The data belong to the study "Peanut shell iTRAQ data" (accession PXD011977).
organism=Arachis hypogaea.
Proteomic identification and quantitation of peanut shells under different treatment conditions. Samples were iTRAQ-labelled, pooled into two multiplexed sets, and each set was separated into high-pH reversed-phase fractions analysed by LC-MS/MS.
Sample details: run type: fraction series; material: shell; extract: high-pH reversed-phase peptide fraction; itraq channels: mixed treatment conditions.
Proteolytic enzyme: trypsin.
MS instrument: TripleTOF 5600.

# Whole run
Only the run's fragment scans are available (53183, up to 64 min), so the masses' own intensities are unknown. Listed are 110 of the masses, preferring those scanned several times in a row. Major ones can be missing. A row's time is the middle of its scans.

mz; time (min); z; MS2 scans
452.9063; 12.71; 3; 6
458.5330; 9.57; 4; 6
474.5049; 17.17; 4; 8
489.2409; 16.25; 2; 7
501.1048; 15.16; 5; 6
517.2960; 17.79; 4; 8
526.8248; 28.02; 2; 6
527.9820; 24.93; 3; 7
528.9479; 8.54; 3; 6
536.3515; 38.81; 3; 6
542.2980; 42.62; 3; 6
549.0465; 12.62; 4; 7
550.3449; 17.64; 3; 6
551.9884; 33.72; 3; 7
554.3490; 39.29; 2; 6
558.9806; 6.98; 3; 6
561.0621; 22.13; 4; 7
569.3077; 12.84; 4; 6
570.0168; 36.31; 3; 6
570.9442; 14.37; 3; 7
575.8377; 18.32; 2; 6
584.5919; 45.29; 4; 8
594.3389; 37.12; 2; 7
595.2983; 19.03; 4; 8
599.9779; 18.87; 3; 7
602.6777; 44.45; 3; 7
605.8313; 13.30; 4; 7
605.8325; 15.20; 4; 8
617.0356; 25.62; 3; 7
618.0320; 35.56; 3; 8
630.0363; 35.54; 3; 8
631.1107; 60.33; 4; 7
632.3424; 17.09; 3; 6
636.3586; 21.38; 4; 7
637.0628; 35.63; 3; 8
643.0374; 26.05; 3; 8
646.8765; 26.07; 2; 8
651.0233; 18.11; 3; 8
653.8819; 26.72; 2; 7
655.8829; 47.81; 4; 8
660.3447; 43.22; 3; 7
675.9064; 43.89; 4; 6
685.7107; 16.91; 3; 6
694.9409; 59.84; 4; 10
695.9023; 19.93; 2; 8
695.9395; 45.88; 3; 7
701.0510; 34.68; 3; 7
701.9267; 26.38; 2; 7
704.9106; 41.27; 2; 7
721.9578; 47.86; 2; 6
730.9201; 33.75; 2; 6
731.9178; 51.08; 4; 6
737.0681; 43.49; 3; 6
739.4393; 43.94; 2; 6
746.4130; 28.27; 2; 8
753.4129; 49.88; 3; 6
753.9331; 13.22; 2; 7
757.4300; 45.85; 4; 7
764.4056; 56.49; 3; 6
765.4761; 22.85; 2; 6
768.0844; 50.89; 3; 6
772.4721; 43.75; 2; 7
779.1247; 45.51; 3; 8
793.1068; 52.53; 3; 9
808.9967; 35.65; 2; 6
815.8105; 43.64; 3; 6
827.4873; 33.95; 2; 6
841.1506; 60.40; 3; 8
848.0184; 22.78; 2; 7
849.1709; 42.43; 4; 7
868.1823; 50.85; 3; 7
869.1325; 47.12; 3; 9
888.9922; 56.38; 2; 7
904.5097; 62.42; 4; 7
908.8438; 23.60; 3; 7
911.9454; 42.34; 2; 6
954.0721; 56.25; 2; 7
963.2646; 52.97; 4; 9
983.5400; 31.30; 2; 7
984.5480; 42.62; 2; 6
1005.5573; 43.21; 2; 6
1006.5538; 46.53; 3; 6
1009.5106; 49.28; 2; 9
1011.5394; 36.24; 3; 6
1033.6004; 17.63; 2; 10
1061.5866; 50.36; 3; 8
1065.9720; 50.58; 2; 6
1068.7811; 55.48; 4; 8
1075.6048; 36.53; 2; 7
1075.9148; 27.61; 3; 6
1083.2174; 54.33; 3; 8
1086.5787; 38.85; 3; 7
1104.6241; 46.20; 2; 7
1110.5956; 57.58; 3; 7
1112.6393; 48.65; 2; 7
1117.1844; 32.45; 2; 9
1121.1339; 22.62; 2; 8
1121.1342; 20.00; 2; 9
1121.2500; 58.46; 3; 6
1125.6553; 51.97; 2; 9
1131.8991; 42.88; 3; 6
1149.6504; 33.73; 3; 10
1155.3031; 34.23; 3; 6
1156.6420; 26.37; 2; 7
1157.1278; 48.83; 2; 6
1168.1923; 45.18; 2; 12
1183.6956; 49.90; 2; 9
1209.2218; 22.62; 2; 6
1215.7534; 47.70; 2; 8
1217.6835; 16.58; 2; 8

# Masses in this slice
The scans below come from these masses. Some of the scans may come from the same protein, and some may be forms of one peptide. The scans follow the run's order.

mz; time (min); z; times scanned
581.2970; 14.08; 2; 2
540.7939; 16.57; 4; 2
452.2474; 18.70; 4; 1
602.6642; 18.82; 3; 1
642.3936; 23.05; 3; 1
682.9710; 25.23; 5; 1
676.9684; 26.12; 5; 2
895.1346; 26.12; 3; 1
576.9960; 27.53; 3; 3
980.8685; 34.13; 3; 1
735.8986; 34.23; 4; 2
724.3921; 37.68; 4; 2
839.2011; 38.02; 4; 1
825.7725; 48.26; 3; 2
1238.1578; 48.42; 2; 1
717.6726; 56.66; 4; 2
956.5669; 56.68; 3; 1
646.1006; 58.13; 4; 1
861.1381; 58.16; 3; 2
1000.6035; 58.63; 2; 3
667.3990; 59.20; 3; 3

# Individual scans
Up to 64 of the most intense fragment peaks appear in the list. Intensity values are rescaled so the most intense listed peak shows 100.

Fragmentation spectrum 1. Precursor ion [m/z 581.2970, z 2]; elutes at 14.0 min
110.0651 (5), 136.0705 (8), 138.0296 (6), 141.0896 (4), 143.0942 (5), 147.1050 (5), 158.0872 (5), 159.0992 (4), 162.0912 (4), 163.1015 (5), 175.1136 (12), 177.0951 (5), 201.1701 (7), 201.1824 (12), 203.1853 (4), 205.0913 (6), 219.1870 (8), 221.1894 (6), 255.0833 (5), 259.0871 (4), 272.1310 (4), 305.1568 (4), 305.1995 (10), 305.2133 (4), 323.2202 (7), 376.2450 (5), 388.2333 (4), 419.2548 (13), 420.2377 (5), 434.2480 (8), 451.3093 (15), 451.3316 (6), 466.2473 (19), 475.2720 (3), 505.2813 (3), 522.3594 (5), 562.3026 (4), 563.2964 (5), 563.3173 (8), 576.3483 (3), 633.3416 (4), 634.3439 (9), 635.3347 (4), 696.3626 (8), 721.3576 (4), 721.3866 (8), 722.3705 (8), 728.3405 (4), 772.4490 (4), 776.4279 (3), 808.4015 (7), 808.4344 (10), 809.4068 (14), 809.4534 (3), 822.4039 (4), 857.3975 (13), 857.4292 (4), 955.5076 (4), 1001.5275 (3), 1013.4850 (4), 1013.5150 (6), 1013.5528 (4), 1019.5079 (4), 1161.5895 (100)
Fragment ions: 1161.5895 parent, 466.2473 y4, 434.2480 b1, 563.3173 b2-H2O, 696.3626 b3, 728.3405 y6, 305.1568 y2-NH3, 822.4039 b5-H2O, 305.2133 tag ion
Proposed peptides:
1. (+304.21)-EFDGSFR [70%]

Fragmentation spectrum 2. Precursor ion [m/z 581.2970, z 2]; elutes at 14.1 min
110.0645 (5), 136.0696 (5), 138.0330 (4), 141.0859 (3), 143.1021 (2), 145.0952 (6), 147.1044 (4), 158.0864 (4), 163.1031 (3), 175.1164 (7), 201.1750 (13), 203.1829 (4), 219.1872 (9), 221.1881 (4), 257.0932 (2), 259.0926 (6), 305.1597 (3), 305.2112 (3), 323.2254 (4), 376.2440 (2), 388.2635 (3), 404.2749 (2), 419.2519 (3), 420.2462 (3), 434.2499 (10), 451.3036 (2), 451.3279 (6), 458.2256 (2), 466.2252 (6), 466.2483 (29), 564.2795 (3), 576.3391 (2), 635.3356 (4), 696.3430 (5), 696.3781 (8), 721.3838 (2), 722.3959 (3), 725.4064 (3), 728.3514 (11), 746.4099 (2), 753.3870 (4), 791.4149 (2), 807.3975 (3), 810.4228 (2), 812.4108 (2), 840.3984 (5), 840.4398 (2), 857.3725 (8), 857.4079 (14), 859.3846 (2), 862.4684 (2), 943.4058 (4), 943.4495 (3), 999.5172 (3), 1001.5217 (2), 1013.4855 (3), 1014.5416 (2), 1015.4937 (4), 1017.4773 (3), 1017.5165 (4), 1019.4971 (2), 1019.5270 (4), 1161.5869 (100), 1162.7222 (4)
Fragment ions: 466.2483 y4, 434.2499 b1, 175.1164 y1, 840.3984 b5, 696.3430 b3, 753.3870 b4, 305.2112 tag ion, 305.1597 y2-NH3
Proposed peptides:
1. (+304.21)-EFDGSFR [98%]

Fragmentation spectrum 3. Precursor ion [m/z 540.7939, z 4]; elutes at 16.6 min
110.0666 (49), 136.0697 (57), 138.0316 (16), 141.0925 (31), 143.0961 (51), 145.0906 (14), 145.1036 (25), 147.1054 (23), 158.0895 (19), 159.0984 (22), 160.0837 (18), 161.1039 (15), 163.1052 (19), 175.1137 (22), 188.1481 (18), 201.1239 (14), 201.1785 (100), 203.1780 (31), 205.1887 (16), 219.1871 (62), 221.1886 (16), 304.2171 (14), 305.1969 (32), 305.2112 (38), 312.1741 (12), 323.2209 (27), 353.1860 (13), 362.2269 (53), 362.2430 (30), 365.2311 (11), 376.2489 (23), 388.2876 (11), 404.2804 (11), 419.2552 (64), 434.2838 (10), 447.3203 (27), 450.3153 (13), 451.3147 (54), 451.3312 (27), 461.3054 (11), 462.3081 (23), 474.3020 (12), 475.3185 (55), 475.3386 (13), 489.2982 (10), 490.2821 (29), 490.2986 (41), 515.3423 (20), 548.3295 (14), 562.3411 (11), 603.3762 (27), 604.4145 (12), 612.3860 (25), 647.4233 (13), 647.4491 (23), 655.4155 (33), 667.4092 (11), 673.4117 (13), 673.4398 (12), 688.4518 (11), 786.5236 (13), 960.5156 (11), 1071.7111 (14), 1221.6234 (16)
Fragment ions: 419.2552 b1, 451.3147 y1, 490.2986 b2, 305.2112 tag ion, 603.3762 b3, 562.3411 y2-H2O, 960.5156 b6, 434.2838 y1-NH3
Proposed peptides:
1. (+304.21)-NALNN(+0.98)QLQEYSEK(+304.21) [20%]
2. (+304.21)-NALN(+0.98)NQLQEYSEK(+304.21) [10%]
Positional isomers that this scan does not fully resolve.

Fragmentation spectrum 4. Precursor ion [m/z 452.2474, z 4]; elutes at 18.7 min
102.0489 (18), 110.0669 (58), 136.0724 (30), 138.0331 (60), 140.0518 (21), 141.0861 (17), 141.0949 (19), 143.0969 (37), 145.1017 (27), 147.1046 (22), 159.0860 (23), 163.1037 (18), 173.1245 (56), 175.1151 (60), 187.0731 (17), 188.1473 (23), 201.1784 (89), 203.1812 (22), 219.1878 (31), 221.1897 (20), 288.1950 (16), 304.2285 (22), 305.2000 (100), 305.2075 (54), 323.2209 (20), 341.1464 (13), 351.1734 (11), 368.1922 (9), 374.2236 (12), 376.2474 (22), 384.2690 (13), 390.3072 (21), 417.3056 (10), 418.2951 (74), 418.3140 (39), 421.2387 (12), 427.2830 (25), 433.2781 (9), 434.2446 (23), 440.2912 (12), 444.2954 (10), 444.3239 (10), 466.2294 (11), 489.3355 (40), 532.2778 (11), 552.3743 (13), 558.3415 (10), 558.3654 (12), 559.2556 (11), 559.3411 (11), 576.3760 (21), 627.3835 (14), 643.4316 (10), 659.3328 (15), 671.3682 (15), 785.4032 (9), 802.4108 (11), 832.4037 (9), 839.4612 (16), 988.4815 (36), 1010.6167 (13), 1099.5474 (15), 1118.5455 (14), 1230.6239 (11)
Fragment ions: 418.2951 b1, 489.3355 b2, 988.4815 y8, 427.2830 y3-NH3, 390.3072 a1, 576.3760 b3, 659.3328 y11²⁺, 558.3654 b3-H2O, 1230.6239 y10, 559.3411 y4, 802.4108 y6, 466.2294 y7²⁺, 559.2556 y9²⁺, 444.2954 y3, 785.4032 y6-NH3
Proposed peptides:
1. (+304.21)-LASLEGENEDLRR [99%]

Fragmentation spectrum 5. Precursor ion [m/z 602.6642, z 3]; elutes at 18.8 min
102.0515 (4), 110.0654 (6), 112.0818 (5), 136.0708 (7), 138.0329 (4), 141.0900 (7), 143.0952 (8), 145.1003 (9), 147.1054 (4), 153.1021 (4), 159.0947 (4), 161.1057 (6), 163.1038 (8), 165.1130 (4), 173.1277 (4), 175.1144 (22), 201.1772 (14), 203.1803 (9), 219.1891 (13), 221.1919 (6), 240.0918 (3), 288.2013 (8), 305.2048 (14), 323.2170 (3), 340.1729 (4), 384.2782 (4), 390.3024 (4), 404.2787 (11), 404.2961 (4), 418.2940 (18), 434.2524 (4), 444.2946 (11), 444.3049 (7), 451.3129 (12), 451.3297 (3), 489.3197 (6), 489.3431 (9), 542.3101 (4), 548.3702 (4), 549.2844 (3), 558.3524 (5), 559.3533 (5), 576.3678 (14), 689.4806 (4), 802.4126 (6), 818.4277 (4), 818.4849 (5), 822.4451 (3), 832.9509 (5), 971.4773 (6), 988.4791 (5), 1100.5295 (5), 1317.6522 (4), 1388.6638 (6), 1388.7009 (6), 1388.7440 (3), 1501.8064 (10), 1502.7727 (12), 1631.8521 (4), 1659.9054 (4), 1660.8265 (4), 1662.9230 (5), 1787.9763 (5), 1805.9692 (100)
The same neutral mass as scan 4, in a different charge state and at about the same time. The peaks in common include scan 4's b1, b2, b3, y3, y6 and y8.
Fragment ions: 1805.9692 parent, 418.2940 b1, 576.3678 b3, 489.3431 b2, 444.3049 y3, 802.4126 y6, 1388.6638 y12, 558.3524 b3-H2O, 818.4849 b5, 988.4791 y8, 1631.8521 b12, 390.3024 a1, 548.3702 a3, 1317.6522 y11, 542.3101 y4-NH3
Proposed peptides:
1. (+304.21)-LASLEGENEDLRR [99%]

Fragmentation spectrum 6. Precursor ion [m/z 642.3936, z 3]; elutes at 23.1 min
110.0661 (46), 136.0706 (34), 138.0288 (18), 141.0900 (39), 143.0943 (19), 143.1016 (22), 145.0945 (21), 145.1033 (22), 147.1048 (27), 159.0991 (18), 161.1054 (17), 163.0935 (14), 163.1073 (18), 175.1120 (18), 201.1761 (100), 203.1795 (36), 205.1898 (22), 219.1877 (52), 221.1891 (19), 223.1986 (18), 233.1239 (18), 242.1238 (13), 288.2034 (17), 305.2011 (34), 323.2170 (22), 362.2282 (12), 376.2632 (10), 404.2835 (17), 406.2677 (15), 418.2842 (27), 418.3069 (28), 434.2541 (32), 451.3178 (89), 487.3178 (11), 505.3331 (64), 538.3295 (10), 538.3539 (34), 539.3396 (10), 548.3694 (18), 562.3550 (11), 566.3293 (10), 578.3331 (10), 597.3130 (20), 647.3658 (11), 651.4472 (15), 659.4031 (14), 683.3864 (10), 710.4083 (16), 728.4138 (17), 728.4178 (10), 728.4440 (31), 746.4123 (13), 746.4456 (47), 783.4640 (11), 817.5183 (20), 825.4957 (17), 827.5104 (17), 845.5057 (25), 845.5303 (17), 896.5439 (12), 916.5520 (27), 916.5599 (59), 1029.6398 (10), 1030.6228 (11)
Fragment ions: 451.3178 y1, 505.3331 b2, 746.4456 b5, 538.3539 y2, 418.3069 b1, 916.5520 b7, 845.5057 b6, 817.5183 a6, 825.4957 y5, 827.5104 b6-H2O, 651.4472 y3, 659.4031 b4, 896.5439 y6, 487.3178 b2-H2O, 728.4178 b5-H2O, 1029.6398 b8
Proposed peptides:
1. (+304.21)-LSPGSVAIASSISK(+304.21) [99%]

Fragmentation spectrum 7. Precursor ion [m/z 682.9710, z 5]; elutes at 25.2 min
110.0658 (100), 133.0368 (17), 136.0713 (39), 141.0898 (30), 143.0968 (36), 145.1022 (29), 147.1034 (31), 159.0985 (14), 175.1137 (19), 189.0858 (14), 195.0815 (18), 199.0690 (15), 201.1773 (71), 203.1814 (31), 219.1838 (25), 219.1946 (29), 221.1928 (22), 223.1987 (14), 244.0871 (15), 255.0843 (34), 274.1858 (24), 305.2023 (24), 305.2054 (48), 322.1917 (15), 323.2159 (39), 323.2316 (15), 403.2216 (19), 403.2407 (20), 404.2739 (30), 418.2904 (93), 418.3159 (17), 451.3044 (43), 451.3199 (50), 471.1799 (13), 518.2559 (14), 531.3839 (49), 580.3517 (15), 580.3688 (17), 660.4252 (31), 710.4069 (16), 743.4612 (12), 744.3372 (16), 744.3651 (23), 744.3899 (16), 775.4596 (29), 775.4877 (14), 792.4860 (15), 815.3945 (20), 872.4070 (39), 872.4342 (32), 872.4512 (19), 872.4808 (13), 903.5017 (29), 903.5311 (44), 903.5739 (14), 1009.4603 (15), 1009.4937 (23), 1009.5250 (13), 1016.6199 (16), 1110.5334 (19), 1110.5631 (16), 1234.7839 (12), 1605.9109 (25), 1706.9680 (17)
Fragment ions: 418.2904 b1, 451.3199 y1, 531.3839 b2, 660.4252 b3, 903.5017 b5, 775.4596 b4, 1605.9109 y8, 580.3688 y2, 1706.9680 y9, 710.4069 y6²⁺, 1016.6199 b6, 872.4808 y4
Proposed peptides:
1. (+304.21)-ILEDQIAESGEQSTSVK(+304.21)DEYEK(+304.21) [99%]

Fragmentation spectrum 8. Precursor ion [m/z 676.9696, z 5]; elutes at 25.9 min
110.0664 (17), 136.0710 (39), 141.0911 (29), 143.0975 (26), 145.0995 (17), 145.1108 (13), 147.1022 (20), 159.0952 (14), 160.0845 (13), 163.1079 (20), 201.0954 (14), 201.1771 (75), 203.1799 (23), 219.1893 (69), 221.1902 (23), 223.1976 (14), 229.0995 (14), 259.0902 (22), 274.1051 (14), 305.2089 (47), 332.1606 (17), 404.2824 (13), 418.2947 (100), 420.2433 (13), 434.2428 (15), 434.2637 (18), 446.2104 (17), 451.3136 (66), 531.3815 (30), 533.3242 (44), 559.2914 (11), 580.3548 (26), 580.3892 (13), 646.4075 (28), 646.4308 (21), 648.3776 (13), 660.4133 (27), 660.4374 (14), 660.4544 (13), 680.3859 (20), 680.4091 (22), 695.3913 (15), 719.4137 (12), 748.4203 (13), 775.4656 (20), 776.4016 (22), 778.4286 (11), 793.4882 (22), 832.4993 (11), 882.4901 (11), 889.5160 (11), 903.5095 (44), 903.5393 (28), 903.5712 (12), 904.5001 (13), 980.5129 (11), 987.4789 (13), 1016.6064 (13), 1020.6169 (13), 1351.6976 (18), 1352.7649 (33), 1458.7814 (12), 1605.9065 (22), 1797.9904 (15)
Fragment ions: 418.2947 b1, 451.3136 y1, 903.5095 b5, 531.3815 b2, 660.4133 b3, 580.3548 y2, 1605.9065 y8, 775.4656 b4, 274.1051 internal ESG, 1016.6064 b6, 987.4789 y5, 882.4901 y10²⁺
Proposed peptides:
1. (+304.21)-ILEDQIAESGEQSASVK(+304.21)DEYEK(+304.21) [99%]

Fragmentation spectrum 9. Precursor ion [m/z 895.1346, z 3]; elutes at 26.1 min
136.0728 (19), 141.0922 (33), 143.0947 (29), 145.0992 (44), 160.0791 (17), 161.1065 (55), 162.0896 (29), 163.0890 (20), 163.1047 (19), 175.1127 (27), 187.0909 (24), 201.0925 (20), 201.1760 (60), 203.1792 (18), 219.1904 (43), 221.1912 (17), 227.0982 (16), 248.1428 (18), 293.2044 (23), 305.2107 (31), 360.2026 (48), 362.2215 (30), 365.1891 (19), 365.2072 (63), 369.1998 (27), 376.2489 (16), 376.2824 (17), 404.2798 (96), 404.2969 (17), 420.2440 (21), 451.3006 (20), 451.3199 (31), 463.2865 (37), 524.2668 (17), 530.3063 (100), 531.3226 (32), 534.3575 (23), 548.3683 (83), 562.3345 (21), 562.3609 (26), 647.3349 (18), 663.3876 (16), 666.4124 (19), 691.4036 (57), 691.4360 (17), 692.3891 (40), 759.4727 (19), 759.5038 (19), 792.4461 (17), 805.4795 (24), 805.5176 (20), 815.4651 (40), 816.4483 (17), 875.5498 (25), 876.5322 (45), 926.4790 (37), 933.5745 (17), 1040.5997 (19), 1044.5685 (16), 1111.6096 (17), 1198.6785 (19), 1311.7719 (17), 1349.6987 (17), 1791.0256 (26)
Fragment ions: none made
Proposed peptides: no peptide assigned

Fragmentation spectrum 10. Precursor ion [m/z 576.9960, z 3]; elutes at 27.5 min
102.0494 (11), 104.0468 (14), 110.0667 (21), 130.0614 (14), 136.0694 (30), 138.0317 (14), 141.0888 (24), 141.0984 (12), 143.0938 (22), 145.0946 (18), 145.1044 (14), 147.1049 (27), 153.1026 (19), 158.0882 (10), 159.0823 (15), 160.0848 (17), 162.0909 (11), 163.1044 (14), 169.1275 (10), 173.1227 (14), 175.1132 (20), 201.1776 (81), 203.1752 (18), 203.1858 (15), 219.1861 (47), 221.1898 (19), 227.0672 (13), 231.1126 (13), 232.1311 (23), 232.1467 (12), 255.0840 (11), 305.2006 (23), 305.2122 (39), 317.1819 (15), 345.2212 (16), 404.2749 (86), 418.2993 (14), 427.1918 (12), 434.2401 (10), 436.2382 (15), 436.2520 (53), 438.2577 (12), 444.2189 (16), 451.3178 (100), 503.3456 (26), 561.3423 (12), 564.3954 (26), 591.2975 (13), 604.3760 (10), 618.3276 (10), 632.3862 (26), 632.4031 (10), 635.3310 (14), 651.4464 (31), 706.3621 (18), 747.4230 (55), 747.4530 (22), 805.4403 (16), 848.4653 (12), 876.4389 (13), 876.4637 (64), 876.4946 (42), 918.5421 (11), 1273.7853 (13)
Fragment ions: 451.3178 y1, 404.2749 b1, 876.4637 b5, 747.4230 b4, 305.2122 tag ion, 651.4464 y3, 564.3954 y2, 632.3862 b3, 503.3456 b2, 848.4653 a5
Proposed peptides:
1. (+304.21)-VVEDEMASLK(+304.21) [99%]

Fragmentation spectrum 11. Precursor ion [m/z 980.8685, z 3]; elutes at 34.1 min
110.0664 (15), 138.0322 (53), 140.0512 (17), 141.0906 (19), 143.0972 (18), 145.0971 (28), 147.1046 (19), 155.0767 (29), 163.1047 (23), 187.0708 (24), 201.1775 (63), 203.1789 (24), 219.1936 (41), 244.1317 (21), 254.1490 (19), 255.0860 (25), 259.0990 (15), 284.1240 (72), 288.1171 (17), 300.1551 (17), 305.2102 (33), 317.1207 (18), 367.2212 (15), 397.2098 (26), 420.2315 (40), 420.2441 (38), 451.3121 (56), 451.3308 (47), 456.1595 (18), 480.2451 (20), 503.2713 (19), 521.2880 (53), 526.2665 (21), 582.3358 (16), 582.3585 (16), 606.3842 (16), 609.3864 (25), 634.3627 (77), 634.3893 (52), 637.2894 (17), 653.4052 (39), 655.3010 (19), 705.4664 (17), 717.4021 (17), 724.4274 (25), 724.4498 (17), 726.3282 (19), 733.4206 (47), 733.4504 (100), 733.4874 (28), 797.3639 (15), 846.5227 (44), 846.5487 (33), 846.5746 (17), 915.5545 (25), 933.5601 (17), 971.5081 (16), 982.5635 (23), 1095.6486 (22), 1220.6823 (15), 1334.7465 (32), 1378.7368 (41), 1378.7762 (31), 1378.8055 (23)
Fragment ions: 733.4504 b4, 634.3627 b3, 284.1240 internal EPG, 451.3121 y1, 521.2880 b2, 846.5227 b5, 1378.7368 y10, 653.4052 y3, 420.2441 b1, 397.2098 internal PGEL, 724.4274 y4, 915.5545 b6-H2O, 503.2713 b2-H2O, 933.5601 b6, 300.1551 internal GEL, 582.3585 y2, 606.3842 a3, 1220.6823 b9
Proposed peptides:
1. (+304.21)-DTIVLSTGENVEPGELEEAAMK(+304.21) [99%]

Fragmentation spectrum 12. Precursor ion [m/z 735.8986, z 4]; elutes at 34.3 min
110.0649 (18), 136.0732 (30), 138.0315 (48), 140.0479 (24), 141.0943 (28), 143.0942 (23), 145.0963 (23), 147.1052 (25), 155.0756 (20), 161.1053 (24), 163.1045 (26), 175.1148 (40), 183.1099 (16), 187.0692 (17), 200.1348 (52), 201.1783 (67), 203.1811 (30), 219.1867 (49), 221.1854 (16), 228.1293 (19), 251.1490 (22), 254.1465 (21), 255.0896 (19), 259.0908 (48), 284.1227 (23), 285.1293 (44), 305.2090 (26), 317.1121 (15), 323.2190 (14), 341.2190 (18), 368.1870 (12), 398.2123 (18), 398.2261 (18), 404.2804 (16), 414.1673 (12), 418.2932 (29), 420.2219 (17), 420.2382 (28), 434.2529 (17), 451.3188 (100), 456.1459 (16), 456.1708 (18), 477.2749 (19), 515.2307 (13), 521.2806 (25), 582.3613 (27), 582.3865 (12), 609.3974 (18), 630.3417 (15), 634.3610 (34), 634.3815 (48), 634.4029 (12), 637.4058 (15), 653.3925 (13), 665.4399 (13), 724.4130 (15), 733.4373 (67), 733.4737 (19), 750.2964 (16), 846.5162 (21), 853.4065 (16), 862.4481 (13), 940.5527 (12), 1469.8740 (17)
Same neutral mass as scan 11, at another charge and at about the same time. The peaks in common include that scan's b1, b2, b4, b5, y1, y2 and y3.
Fragment ions: 451.3188 y1, 733.4373 b4, 634.3815 b3, 420.2382 b1, 582.3613 y2, 305.2090 tag ion, 521.2806 b2, 284.1227 internal EPG, 846.5162 b5, 653.3925 y3
Proposed peptides:
1. (+304.21)-DTIVLSTGENVEPGELEEAAMK(+304.21) [90%]

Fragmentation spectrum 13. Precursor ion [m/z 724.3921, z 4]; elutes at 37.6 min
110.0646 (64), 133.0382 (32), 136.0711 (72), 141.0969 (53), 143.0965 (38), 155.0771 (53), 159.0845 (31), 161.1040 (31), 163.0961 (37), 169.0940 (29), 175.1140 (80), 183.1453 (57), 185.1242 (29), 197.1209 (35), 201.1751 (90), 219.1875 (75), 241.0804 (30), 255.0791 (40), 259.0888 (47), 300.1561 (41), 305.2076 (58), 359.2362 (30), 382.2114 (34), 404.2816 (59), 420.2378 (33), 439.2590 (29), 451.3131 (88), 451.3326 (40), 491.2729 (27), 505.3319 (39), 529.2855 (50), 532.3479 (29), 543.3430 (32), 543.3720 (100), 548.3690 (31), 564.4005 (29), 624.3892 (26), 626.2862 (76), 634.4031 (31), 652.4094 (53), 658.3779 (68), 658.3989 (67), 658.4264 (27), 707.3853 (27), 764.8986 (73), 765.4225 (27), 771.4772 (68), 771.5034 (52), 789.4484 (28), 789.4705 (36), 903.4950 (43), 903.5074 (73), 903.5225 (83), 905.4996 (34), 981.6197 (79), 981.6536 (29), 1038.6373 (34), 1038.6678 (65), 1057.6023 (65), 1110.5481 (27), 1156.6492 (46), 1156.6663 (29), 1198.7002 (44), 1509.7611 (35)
Fragment ions: 543.3720 y5, 981.6197 y9, 626.2862 internal PGVQED, 764.8986 b11²⁺, 658.3779 y6, 771.4772 y7, 404.2816 b1, 652.4094 b3, 529.2855 b7²⁺, 1156.6492 b8, 903.4950 b5, 300.1561 internal LDA, 505.3319 b2, 1038.6373 y10, 382.2114 internal PGVQ, 634.4031 b3-H2O, 359.2362 y3, 439.2590 internal PLLD, 789.4484 b4, 707.3853 b10²⁺, 1110.5481 b18-NH3²⁺
Proposed peptides:
1. (+304.21)-VTFHNPGVQEDPAC(+57.02)GPLLDAIAIR [99%]

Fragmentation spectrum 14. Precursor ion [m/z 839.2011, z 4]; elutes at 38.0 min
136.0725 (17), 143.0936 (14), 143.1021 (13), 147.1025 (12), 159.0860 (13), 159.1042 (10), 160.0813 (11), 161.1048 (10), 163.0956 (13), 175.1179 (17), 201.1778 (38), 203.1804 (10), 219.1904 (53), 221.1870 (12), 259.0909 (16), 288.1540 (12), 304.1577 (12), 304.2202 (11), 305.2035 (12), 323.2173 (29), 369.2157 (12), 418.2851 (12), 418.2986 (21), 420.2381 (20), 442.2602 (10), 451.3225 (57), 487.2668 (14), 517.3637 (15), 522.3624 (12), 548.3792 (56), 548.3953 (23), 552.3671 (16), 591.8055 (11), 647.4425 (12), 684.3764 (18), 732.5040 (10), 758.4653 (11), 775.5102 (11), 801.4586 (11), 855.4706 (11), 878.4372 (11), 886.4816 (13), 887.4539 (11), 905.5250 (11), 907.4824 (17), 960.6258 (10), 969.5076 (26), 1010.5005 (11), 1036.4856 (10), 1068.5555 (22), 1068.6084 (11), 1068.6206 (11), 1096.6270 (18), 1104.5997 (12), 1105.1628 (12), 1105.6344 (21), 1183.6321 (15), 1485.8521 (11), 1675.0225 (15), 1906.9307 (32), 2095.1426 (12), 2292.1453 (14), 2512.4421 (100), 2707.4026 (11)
Fragment ions: 451.3225 y1, 548.3792 y2, 1906.9307 b13, 1105.6344 b7, 684.3764 b9²⁺, 2292.1453 b17, 647.4425 y3, 887.4539 b12-H2O²⁺, 2707.4026 y21-H2O, 775.5102 y4, 1010.5005 b14²⁺, 905.5250 b5, 758.4653 y4-NH3
Proposed peptides:
1. (+304.21)-RAPEFSLFDTC(+57.02)YDLSGQTSVQVPK(+304.21) [90%]

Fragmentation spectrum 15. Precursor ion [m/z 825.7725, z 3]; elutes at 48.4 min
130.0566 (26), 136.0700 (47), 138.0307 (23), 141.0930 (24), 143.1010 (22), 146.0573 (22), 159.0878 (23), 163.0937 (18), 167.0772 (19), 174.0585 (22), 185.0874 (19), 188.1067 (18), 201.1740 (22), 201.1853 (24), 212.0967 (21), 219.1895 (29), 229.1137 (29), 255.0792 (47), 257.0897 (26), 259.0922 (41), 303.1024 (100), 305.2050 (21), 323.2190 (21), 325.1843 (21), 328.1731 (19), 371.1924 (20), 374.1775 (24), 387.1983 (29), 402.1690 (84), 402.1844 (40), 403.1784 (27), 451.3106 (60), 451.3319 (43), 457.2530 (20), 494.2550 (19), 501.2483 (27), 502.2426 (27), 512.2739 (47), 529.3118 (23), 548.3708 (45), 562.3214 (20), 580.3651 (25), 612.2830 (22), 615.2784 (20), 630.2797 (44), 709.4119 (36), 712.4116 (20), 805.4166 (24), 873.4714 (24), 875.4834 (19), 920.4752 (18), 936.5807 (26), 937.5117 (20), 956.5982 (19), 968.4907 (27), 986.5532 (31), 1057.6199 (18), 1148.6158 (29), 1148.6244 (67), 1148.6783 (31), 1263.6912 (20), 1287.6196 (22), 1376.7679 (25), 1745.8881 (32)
Fragment ions: 303.1024 b2, 402.1690 b3, 451.3106 y1, 512.2739 internal PSVLD, 630.2797 b5, 709.4119 y3, 1148.6158 y7, 580.3651 y2, 374.1775 a3, 174.0585 b1, 371.1924 internal VSPS, 937.5117 y5, 920.4752 y5-NH3
Proposed peptides:
1. (+42.01)-MEVVEVSPSVLDPNLDEEK(+304.21) [99%]

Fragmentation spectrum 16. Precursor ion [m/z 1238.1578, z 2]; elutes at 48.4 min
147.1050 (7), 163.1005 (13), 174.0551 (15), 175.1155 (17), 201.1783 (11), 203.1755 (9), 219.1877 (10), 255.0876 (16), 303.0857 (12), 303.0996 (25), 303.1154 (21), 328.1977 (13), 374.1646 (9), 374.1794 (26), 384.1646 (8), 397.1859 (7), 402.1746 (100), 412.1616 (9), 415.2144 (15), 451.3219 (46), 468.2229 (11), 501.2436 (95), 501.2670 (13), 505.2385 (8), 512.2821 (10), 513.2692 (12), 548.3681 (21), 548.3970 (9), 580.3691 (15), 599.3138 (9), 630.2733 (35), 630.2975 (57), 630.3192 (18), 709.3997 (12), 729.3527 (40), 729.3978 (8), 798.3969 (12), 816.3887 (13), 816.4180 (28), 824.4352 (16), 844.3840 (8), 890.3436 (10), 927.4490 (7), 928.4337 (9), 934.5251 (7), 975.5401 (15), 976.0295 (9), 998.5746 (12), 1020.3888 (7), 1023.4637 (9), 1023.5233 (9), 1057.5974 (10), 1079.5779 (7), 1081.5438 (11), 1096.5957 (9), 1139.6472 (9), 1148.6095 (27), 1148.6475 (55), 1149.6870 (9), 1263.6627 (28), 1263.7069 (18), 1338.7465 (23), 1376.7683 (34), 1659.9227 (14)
Same neutral mass as scan 15, in a different charge state and at about the same time. Shared peaks include that scan's b1, b2, b3, b5, y1, y2, y3 and y7.
Fragment ions: 402.1746 b3, 501.2436 b4, 451.3219 y1, 729.3527 b6, 630.2733 b5, 1263.6627 y8, 1148.6095 y7, 374.1794 a3, 303.0996 b2, 824.4352 y4, 174.0551 b1, 580.3691 y2, 816.3887 b7, 709.3997 y3, 1081.5438 b10-H2O, 384.1646 b3-H2O, 729.3978 y10-H2O²⁺
Proposed peptides:
1. (+42.01)-MEVVEVSPSVLDPNLDEEK(+304.21) [99%]

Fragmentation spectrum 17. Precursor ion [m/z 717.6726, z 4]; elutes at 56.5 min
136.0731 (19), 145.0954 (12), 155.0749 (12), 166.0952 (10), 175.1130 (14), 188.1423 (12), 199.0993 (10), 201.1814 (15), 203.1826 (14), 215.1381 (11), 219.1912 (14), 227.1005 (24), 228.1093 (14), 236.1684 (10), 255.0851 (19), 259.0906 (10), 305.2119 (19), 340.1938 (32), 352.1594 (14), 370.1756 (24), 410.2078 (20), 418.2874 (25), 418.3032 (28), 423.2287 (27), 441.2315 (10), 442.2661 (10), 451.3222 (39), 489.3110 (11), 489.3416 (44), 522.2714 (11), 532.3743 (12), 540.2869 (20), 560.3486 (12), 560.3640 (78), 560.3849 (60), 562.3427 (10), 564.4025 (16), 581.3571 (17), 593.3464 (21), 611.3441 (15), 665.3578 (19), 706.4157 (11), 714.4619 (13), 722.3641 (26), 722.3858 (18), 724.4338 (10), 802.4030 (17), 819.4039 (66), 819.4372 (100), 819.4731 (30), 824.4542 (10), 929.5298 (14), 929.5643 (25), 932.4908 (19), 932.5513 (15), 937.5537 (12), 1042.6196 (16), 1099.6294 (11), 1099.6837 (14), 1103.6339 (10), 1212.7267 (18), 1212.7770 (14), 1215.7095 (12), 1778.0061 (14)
Fragment ions: 560.3640 b3, 819.4039 y8, 489.3416 b2, 418.3032 b1, 722.3641 y7, 410.2078 y8²⁺, 305.2119 tag ion, 932.4908 y9, 1212.7267 b10, 1042.6196 b8, 929.5298 b7, 532.3743 a3, 706.4157 y14-H2O²⁺, 1099.6294 b9, 441.2315 internal PELT
Proposed peptides:
1. (+304.21)-IAAPGSQLGLPELTLGIIPGFGGTQR [90%]

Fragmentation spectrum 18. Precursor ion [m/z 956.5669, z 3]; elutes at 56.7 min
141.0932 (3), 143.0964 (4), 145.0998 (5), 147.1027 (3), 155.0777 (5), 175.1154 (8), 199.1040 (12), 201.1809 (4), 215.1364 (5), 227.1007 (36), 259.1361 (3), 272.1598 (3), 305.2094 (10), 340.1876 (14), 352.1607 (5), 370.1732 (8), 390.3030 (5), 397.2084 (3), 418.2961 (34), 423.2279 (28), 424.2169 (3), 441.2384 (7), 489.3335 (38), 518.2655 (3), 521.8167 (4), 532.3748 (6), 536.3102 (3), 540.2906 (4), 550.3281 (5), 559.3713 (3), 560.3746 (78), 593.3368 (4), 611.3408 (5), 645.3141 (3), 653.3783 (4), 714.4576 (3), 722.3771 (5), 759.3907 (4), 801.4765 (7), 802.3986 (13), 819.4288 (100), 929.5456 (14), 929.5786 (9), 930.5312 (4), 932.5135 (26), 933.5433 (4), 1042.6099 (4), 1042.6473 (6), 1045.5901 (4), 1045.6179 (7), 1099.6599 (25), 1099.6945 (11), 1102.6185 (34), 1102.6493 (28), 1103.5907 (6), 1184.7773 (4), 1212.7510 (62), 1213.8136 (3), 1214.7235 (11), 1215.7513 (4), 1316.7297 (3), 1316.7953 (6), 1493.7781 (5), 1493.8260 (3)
Same neutral mass as scan 17, in a different charge state and at about the same time. Shared peaks include scan 17's b1, b2, b3, b7, b8, b10 and y7.
Fragment ions: 819.4288 y8, 560.3746 b3, 1212.7510 b10, 489.3335 b2, 1102.6185 y11, 418.2961 b1, 932.5135 y9, 1099.6599 b9, 929.5456 b7, 340.1876 internal LPE, 802.3986 y8-NH3, 370.1732 internal PGSQ, 801.4765 b6, 441.2384 internal PELT, 532.3748 a3, 390.3030 a1, 611.3408 internal PELTLG, 722.3771 y7, 1045.5901 y10, 1042.6099 b8, 272.1598 internal TLG, 714.4576 b5, 518.2655 y5, 397.2084 internal GLPE, 1316.7297 y13
Proposed peptides:
1. (+304.21)-IAAPGSQLGLPELTLGIIPGFGGTQR [99%]

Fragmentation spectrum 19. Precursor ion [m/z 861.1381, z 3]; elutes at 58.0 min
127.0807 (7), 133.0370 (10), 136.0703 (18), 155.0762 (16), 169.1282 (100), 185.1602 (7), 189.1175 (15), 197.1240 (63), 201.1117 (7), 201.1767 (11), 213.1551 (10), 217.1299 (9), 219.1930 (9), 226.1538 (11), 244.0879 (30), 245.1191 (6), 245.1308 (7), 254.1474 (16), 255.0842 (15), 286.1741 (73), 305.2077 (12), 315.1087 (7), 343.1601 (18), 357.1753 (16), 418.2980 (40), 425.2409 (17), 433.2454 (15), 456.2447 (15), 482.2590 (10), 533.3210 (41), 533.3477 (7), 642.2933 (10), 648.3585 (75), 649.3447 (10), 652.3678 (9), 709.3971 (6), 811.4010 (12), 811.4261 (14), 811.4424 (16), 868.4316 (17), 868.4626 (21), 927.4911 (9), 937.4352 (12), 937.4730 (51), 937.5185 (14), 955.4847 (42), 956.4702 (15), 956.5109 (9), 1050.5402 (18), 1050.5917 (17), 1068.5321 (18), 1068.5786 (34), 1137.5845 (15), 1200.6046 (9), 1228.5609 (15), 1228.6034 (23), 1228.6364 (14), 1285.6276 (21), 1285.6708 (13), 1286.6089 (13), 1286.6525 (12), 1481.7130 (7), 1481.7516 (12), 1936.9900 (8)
Fragment ions: 648.3585 b3, 286.1741 y3, 937.4730 b6-H2O, 955.4847 b6, 533.3210 b2, 418.2980 b1, 1285.6276 b9, 343.1601 internal DQV, 1050.5402 b7-H2O, 1068.5321 b7, 425.2409 internal PVLD, 868.4316 b5, 357.1753 internal LDQ, 1228.5609 b8, 433.2454 y4, 456.2447 internal VLDQ, 811.4261 b4, 652.3678 internal PVLDQV, 1936.9900 b15, 1481.7130 b11
Proposed peptides:
1. (+304.21)-IDDYGSLC(+57.02)GPVLDQVIVFPVA [99%]

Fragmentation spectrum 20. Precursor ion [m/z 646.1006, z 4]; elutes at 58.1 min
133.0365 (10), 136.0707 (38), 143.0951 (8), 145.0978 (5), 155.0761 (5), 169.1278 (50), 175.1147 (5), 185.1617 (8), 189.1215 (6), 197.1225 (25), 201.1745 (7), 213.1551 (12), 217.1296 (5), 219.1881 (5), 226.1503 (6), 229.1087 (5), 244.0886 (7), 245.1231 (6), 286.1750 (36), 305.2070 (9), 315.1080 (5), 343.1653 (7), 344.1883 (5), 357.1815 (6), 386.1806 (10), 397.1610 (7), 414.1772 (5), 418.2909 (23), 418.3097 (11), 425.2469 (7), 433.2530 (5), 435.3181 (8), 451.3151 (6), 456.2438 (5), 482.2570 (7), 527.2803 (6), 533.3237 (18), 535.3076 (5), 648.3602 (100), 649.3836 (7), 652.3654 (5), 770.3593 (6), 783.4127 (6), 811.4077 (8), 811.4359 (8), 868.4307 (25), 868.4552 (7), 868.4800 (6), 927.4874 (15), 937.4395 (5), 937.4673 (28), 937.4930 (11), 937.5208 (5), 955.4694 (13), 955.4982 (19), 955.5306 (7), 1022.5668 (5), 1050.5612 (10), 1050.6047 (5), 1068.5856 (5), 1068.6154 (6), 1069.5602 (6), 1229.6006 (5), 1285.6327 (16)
Same neutral mass as scan 19, at another charge and at about the same time. Recurring here: that scan's b1, b2, b3, b4, b5, b6, y3 and y4.
Fragment ions: 648.3602 b3, 286.1750 y3, 937.4673 b6-H2O, 868.4307 b5, 418.2909 b1, 533.3237 b2, 955.4694 b6, 1050.5612 b7-H2O, 811.4077 b4, 783.4127 a4, 189.1215 y2, 433.2530 y4, 456.2438 internal VLDQ, 652.3654 internal PVLDQV, 414.1772 internal C(+57.02)GPV, 315.1080 internal C(+57.02)GP
Proposed peptides:
1. (+304.21)-IDDYGSLC(+57.02)GPVLDQVIVFPVA [90%]

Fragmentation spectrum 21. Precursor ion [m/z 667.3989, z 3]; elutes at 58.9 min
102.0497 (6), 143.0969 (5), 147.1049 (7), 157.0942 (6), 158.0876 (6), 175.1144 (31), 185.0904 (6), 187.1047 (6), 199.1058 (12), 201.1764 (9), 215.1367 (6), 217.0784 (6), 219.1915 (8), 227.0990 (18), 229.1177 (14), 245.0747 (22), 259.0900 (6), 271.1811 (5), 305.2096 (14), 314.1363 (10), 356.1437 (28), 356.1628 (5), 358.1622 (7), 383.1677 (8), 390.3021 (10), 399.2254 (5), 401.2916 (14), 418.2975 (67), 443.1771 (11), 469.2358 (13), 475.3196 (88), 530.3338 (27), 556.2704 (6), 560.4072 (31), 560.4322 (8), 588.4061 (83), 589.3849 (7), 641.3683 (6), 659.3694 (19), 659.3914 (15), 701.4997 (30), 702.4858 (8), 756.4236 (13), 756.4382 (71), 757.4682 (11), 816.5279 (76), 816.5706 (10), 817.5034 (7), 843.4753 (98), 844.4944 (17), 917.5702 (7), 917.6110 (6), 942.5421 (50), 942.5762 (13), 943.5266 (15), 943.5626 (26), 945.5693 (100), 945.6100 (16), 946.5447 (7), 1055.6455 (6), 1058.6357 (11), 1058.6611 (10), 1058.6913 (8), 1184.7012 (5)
Fragment ions: 945.5693 b6, 843.4753 y7, 475.3196 b2, 588.4061 b3, 816.5279 b5, 418.2975 b1, 942.5421 y8, 560.4072 a3, 701.4997 b4, 530.3338 y4, 659.3694 y5, 229.1177 internal ID, 401.2916 y3, 469.2358 internal PEEL, 756.4236 y6, 1058.6357 b7, 443.1771 internal SPEE, 390.3021 a1, 314.1363 internal SPE, 917.5702 a6, 358.1622 internal IDE, 641.3683 y5-H2O, 399.2254 internal GLID, 271.1811 y2-NH3
Proposed peptides:
1. (+304.21)-LGLIDEIVSPEELLR [99%]

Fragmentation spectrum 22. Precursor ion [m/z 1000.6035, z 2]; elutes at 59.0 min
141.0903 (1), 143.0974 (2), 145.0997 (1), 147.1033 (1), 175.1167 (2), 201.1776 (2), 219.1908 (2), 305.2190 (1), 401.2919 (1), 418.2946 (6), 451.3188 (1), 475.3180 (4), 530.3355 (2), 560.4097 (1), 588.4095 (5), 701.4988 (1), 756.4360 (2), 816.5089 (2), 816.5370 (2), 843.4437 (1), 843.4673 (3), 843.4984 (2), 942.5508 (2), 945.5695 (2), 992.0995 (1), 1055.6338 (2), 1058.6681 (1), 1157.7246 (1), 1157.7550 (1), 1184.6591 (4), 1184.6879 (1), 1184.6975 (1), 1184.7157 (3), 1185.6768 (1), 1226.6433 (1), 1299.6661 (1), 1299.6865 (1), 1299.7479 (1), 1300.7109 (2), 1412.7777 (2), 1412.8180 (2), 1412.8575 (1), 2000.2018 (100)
The same neutral mass as scan 21, in a different charge state and at about the same time. The peaks in common include that scan's b4, b5, b6, y3, y4, y6, y7 and y8.
Fragment ions: 418.2946 b1, 588.4095 b3, 475.3180 b2, 1184.6591 y10, 843.4673 y7, 756.4360 y6, 942.5508 y8, 945.5695 b6, 1412.7777 y12, 175.1167 y1, 530.3355 y4, 816.5089 b5, 1055.6338 y9, 560.4097 a3, 701.4988 b4, 1299.6865 y11, 992.0995 parent-NH3²⁺, 401.2919 y3, 1058.6681 b7, 1157.7246 b8
Proposed peptides:
1. (+304.21)-LGLIDEIVSPEELLR [99%]

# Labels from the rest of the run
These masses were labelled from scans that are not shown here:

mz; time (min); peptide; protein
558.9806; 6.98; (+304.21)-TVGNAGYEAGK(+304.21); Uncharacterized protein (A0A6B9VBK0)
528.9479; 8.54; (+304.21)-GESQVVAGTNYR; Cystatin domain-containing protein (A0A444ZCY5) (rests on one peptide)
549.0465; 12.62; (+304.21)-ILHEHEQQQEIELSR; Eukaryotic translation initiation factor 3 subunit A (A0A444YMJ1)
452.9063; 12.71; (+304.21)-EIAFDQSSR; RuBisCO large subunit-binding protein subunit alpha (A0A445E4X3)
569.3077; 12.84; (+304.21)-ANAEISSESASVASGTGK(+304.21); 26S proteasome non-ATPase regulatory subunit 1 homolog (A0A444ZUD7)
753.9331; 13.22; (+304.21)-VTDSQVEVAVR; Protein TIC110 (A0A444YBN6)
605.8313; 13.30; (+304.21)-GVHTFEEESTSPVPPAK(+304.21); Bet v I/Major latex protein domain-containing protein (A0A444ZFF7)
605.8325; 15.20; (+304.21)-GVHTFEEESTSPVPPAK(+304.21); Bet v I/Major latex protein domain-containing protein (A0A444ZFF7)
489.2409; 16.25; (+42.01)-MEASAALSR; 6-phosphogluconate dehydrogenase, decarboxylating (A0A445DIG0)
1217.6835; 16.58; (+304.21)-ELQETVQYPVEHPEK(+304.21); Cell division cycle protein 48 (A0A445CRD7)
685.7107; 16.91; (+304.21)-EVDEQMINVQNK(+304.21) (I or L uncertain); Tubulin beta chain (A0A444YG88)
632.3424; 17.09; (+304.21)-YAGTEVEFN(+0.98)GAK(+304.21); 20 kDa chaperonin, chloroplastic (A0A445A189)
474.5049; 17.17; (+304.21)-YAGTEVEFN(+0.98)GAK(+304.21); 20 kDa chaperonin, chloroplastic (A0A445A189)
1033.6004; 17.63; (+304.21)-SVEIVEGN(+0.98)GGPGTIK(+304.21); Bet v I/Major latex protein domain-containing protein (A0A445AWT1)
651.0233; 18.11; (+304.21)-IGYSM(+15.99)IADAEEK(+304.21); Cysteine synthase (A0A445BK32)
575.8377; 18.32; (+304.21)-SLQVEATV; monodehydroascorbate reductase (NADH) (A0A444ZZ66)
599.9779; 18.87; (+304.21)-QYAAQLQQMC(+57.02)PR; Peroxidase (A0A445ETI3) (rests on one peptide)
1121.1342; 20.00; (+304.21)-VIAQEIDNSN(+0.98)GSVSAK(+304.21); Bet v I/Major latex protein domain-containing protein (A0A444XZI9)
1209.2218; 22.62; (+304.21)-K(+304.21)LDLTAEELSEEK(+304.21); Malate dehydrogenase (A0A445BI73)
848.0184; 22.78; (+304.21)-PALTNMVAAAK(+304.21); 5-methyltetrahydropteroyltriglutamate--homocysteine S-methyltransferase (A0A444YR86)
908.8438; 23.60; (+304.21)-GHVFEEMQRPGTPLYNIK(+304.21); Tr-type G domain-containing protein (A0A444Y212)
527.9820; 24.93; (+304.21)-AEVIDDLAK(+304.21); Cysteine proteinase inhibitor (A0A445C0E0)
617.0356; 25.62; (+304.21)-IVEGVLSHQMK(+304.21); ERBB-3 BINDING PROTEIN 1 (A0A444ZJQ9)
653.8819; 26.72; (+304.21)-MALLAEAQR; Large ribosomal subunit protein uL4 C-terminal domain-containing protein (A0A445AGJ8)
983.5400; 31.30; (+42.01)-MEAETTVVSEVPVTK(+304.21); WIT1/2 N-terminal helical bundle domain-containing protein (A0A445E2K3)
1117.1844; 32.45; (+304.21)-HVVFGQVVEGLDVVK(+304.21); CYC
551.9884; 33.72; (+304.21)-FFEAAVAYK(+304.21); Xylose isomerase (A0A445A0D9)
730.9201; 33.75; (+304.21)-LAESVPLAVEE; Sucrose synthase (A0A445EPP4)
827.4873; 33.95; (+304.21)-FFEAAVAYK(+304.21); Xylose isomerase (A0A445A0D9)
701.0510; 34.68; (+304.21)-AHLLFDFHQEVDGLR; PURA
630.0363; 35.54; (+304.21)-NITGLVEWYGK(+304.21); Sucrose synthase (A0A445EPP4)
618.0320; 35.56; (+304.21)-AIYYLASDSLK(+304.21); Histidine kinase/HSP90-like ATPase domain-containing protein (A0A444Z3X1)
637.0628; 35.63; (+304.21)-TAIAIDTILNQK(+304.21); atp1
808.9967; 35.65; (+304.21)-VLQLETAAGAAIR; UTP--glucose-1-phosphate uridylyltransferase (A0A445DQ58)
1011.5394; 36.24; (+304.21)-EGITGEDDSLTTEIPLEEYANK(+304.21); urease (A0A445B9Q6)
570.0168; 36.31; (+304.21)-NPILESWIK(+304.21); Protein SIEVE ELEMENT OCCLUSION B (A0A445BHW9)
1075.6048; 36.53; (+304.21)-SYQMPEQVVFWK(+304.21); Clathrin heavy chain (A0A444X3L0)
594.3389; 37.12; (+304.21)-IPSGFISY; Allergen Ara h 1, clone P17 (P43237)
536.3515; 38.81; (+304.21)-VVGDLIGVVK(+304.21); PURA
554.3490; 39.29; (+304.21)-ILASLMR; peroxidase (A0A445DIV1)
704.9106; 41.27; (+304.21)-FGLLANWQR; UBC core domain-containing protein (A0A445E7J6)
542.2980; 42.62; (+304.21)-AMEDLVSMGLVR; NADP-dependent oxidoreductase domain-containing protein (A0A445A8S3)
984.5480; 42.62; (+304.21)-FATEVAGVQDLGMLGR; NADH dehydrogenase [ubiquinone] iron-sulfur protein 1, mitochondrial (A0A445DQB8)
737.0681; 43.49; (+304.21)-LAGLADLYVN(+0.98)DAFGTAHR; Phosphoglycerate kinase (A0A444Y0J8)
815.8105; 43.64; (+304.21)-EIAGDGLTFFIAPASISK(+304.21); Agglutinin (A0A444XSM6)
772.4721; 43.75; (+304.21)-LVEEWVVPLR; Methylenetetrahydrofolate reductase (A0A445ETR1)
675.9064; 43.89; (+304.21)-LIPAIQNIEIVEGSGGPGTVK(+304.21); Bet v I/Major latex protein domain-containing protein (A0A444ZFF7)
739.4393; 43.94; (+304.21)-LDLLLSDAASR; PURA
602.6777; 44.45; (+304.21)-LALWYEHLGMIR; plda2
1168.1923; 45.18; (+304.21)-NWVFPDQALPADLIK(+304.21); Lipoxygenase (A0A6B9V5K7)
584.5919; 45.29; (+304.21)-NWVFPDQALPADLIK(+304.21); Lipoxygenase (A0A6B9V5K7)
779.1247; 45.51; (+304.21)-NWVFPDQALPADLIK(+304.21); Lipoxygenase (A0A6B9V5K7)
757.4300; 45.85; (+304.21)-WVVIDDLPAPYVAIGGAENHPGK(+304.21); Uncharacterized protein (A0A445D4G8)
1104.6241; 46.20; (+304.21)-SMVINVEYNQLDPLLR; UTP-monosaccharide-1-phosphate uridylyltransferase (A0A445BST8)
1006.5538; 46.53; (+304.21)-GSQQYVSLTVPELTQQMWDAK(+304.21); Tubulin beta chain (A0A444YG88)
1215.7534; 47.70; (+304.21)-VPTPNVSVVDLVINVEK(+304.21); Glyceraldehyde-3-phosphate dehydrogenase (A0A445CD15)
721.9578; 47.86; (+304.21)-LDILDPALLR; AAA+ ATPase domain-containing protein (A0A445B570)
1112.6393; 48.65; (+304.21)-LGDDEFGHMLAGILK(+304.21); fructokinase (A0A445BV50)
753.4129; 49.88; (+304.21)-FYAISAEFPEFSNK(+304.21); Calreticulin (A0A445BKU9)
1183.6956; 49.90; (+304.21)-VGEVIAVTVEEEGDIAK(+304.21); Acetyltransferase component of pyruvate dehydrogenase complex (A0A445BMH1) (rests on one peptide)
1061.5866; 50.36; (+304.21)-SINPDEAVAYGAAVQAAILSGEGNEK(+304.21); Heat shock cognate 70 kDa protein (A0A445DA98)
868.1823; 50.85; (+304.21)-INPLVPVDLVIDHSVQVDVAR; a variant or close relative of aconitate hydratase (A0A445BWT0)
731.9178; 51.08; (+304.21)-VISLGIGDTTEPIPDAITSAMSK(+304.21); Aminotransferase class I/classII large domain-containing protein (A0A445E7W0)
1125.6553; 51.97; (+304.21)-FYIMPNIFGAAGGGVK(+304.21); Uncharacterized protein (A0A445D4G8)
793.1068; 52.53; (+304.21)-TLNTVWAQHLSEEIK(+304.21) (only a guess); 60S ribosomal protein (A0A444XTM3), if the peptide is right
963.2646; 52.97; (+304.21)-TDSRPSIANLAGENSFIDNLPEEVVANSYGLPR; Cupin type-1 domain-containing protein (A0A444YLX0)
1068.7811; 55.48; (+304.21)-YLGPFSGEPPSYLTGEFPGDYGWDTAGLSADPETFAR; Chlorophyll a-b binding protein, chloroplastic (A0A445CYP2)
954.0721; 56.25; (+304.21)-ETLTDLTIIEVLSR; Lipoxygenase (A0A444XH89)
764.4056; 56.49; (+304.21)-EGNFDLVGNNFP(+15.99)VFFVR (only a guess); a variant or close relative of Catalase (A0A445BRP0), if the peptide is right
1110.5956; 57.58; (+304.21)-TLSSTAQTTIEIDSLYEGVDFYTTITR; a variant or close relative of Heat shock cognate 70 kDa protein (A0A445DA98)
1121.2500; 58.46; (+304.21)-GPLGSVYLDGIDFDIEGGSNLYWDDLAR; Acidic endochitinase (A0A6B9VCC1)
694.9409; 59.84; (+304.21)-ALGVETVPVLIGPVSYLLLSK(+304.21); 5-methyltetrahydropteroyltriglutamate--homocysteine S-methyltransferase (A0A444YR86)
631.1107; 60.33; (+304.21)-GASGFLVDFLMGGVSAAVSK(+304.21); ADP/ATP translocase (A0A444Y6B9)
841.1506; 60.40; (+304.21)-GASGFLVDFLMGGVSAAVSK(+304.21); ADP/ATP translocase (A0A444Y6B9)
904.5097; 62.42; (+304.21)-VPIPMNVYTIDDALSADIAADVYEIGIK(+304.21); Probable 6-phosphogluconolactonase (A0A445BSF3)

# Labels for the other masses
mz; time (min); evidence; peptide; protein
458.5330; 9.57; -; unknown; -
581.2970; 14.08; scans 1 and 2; (+304.21)-EFDGSFR; Uncharacterized protein (A0A445D2J9)
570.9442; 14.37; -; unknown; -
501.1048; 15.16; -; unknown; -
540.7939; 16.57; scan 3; (+304.21)-NALNN(+0.98)QLQEYSEK(+304.21) (only a guess); a variant or close relative of WIT1/2 N-terminal helical bundle domain-containing protein (A0A445E2K3), if the peptide is right
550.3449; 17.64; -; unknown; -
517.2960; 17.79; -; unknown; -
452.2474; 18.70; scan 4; (+304.21)-LASLEGENEDLRR; WIT1/2 N-terminal helical bundle domain-containing protein (A0A445E2K3)
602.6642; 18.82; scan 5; (+304.21)-LASLEGENEDLRR; WIT1/2 N-terminal helical bundle domain-containing protein (A0A445E2K3)
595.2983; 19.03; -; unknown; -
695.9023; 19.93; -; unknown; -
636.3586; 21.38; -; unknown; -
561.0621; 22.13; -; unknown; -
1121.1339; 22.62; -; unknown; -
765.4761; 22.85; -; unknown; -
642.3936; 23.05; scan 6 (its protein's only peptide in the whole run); (+304.21)-LSPGSVAIASSISK(+304.21); Uncharacterized protein (A0A444Z319) (rests on one peptide)
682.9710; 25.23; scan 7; (+304.21)-ILEDQIAESGEQSTSVK(+304.21)DEYEK(+304.21); a variant or close relative of WIT1/2 N-terminal helical bundle domain-containing protein (A0A445E2K3)
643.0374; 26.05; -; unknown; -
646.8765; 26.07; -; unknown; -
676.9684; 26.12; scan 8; (+304.21)-ILEDQIAESGEQSASVK(+304.21)DEYEK(+304.21); WIT1/2 N-terminal helical bundle domain-containing protein (A0A445E2K3)
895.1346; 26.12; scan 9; unknown; -
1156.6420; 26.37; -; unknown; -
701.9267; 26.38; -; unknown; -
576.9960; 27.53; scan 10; (+304.21)-VVEDEMASLK(+304.21); WIT1/2 N-terminal helical bundle domain-containing protein (A0A445E2K3)
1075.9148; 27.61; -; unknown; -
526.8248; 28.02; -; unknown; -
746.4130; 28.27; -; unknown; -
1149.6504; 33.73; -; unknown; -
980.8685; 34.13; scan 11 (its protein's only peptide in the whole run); (+304.21)-DTIVLSTGENVEPGELEEAAMK(+304.21); AMP-dependent synthetase/ligase domain-containing protein (A0A445DKH9) (rests on one peptide)
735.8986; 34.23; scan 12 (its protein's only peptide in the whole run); (+304.21)-DTIVLSTGENVEPGELEEAAMK(+304.21); AMP-dependent synthetase/ligase domain-containing protein (A0A445DKH9) (rests on one peptide)
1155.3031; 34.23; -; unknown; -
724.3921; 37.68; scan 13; (+304.21)-VTFHNPGVQEDPAC(+57.02)GPLLDAIAIR; DUF642 domain-containing protein (A0A444Y1E4)
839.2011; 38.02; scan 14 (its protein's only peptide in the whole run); (+304.21)-RAPEFSLFDTC(+57.02)YDLSGQTSVQVPK(+304.21); Peptidase A1 domain-containing protein (A0A444YLF2) (rests on one peptide)
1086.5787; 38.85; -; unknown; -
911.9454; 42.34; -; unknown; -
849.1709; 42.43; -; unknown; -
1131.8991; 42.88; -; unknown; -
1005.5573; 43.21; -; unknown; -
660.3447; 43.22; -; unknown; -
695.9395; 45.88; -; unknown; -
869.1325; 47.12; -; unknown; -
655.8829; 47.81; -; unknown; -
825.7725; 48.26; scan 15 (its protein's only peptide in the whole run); (+42.01)-MEVVEVSPSVLDPNLDEEK(+304.21); Uncharacterized protein (A0A444Y9I3) (rests on one peptide)
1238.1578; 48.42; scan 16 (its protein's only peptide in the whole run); (+42.01)-MEVVEVSPSVLDPNLDEEK(+304.21); Uncharacterized protein (A0A444Y9I3) (rests on one peptide)
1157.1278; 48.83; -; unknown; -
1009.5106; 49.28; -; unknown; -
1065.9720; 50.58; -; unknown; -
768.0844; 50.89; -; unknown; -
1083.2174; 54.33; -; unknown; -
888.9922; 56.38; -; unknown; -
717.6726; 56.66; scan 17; (+304.21)-IAAPGSQLGLPELTLGIIPGFGGTQR; Uncharacterized protein (A0A445D2J9)
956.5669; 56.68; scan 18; (+304.21)-IAAPGSQLGLPELTLGIIPGFGGTQR; Uncharacterized protein (A0A445D2J9)
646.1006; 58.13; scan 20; (+304.21)-IDDYGSLC(+57.02)GPVLDQVIVFPVA; DUF642 domain-containing protein (A0A444Y1E4)
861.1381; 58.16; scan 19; (+304.21)-IDDYGSLC(+57.02)GPVLDQVIVFPVA; DUF642 domain-containing protein (A0A444Y1E4)
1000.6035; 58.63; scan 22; (+304.21)-LGLIDEIVSPEELLR; Uncharacterized protein (A0A445D2J9)
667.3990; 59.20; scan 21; (+304.21)-LGLIDEIVSPEELLR; Uncharacterized protein (A0A445D2J9)

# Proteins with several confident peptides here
- Scans 2, 17, 18, 21 and 22: 3 peptides of Uncharacterized protein (Ahy_A05g023187, A0A445D2J9). These scans cover residues 131-156, 184-198 and 556-562 of its 731 residues. Scan 1 may belong here too.
- Scans 4, 5, 7, 8 and 10: 4 peptides of WIT1/2 N-terminal helical bundle domain-containing protein (Ahy_A03g016214, A0A445E2K3) or of its close relatives. Scan 3 may belong here too.
- Scans 13, 19 and 20: 2 peptides of DUF642 domain-containing protein (Ahy_B08g091074, A0A444Y1E4). These scans cover residues 162-185 and 347-367 of its 367 residues.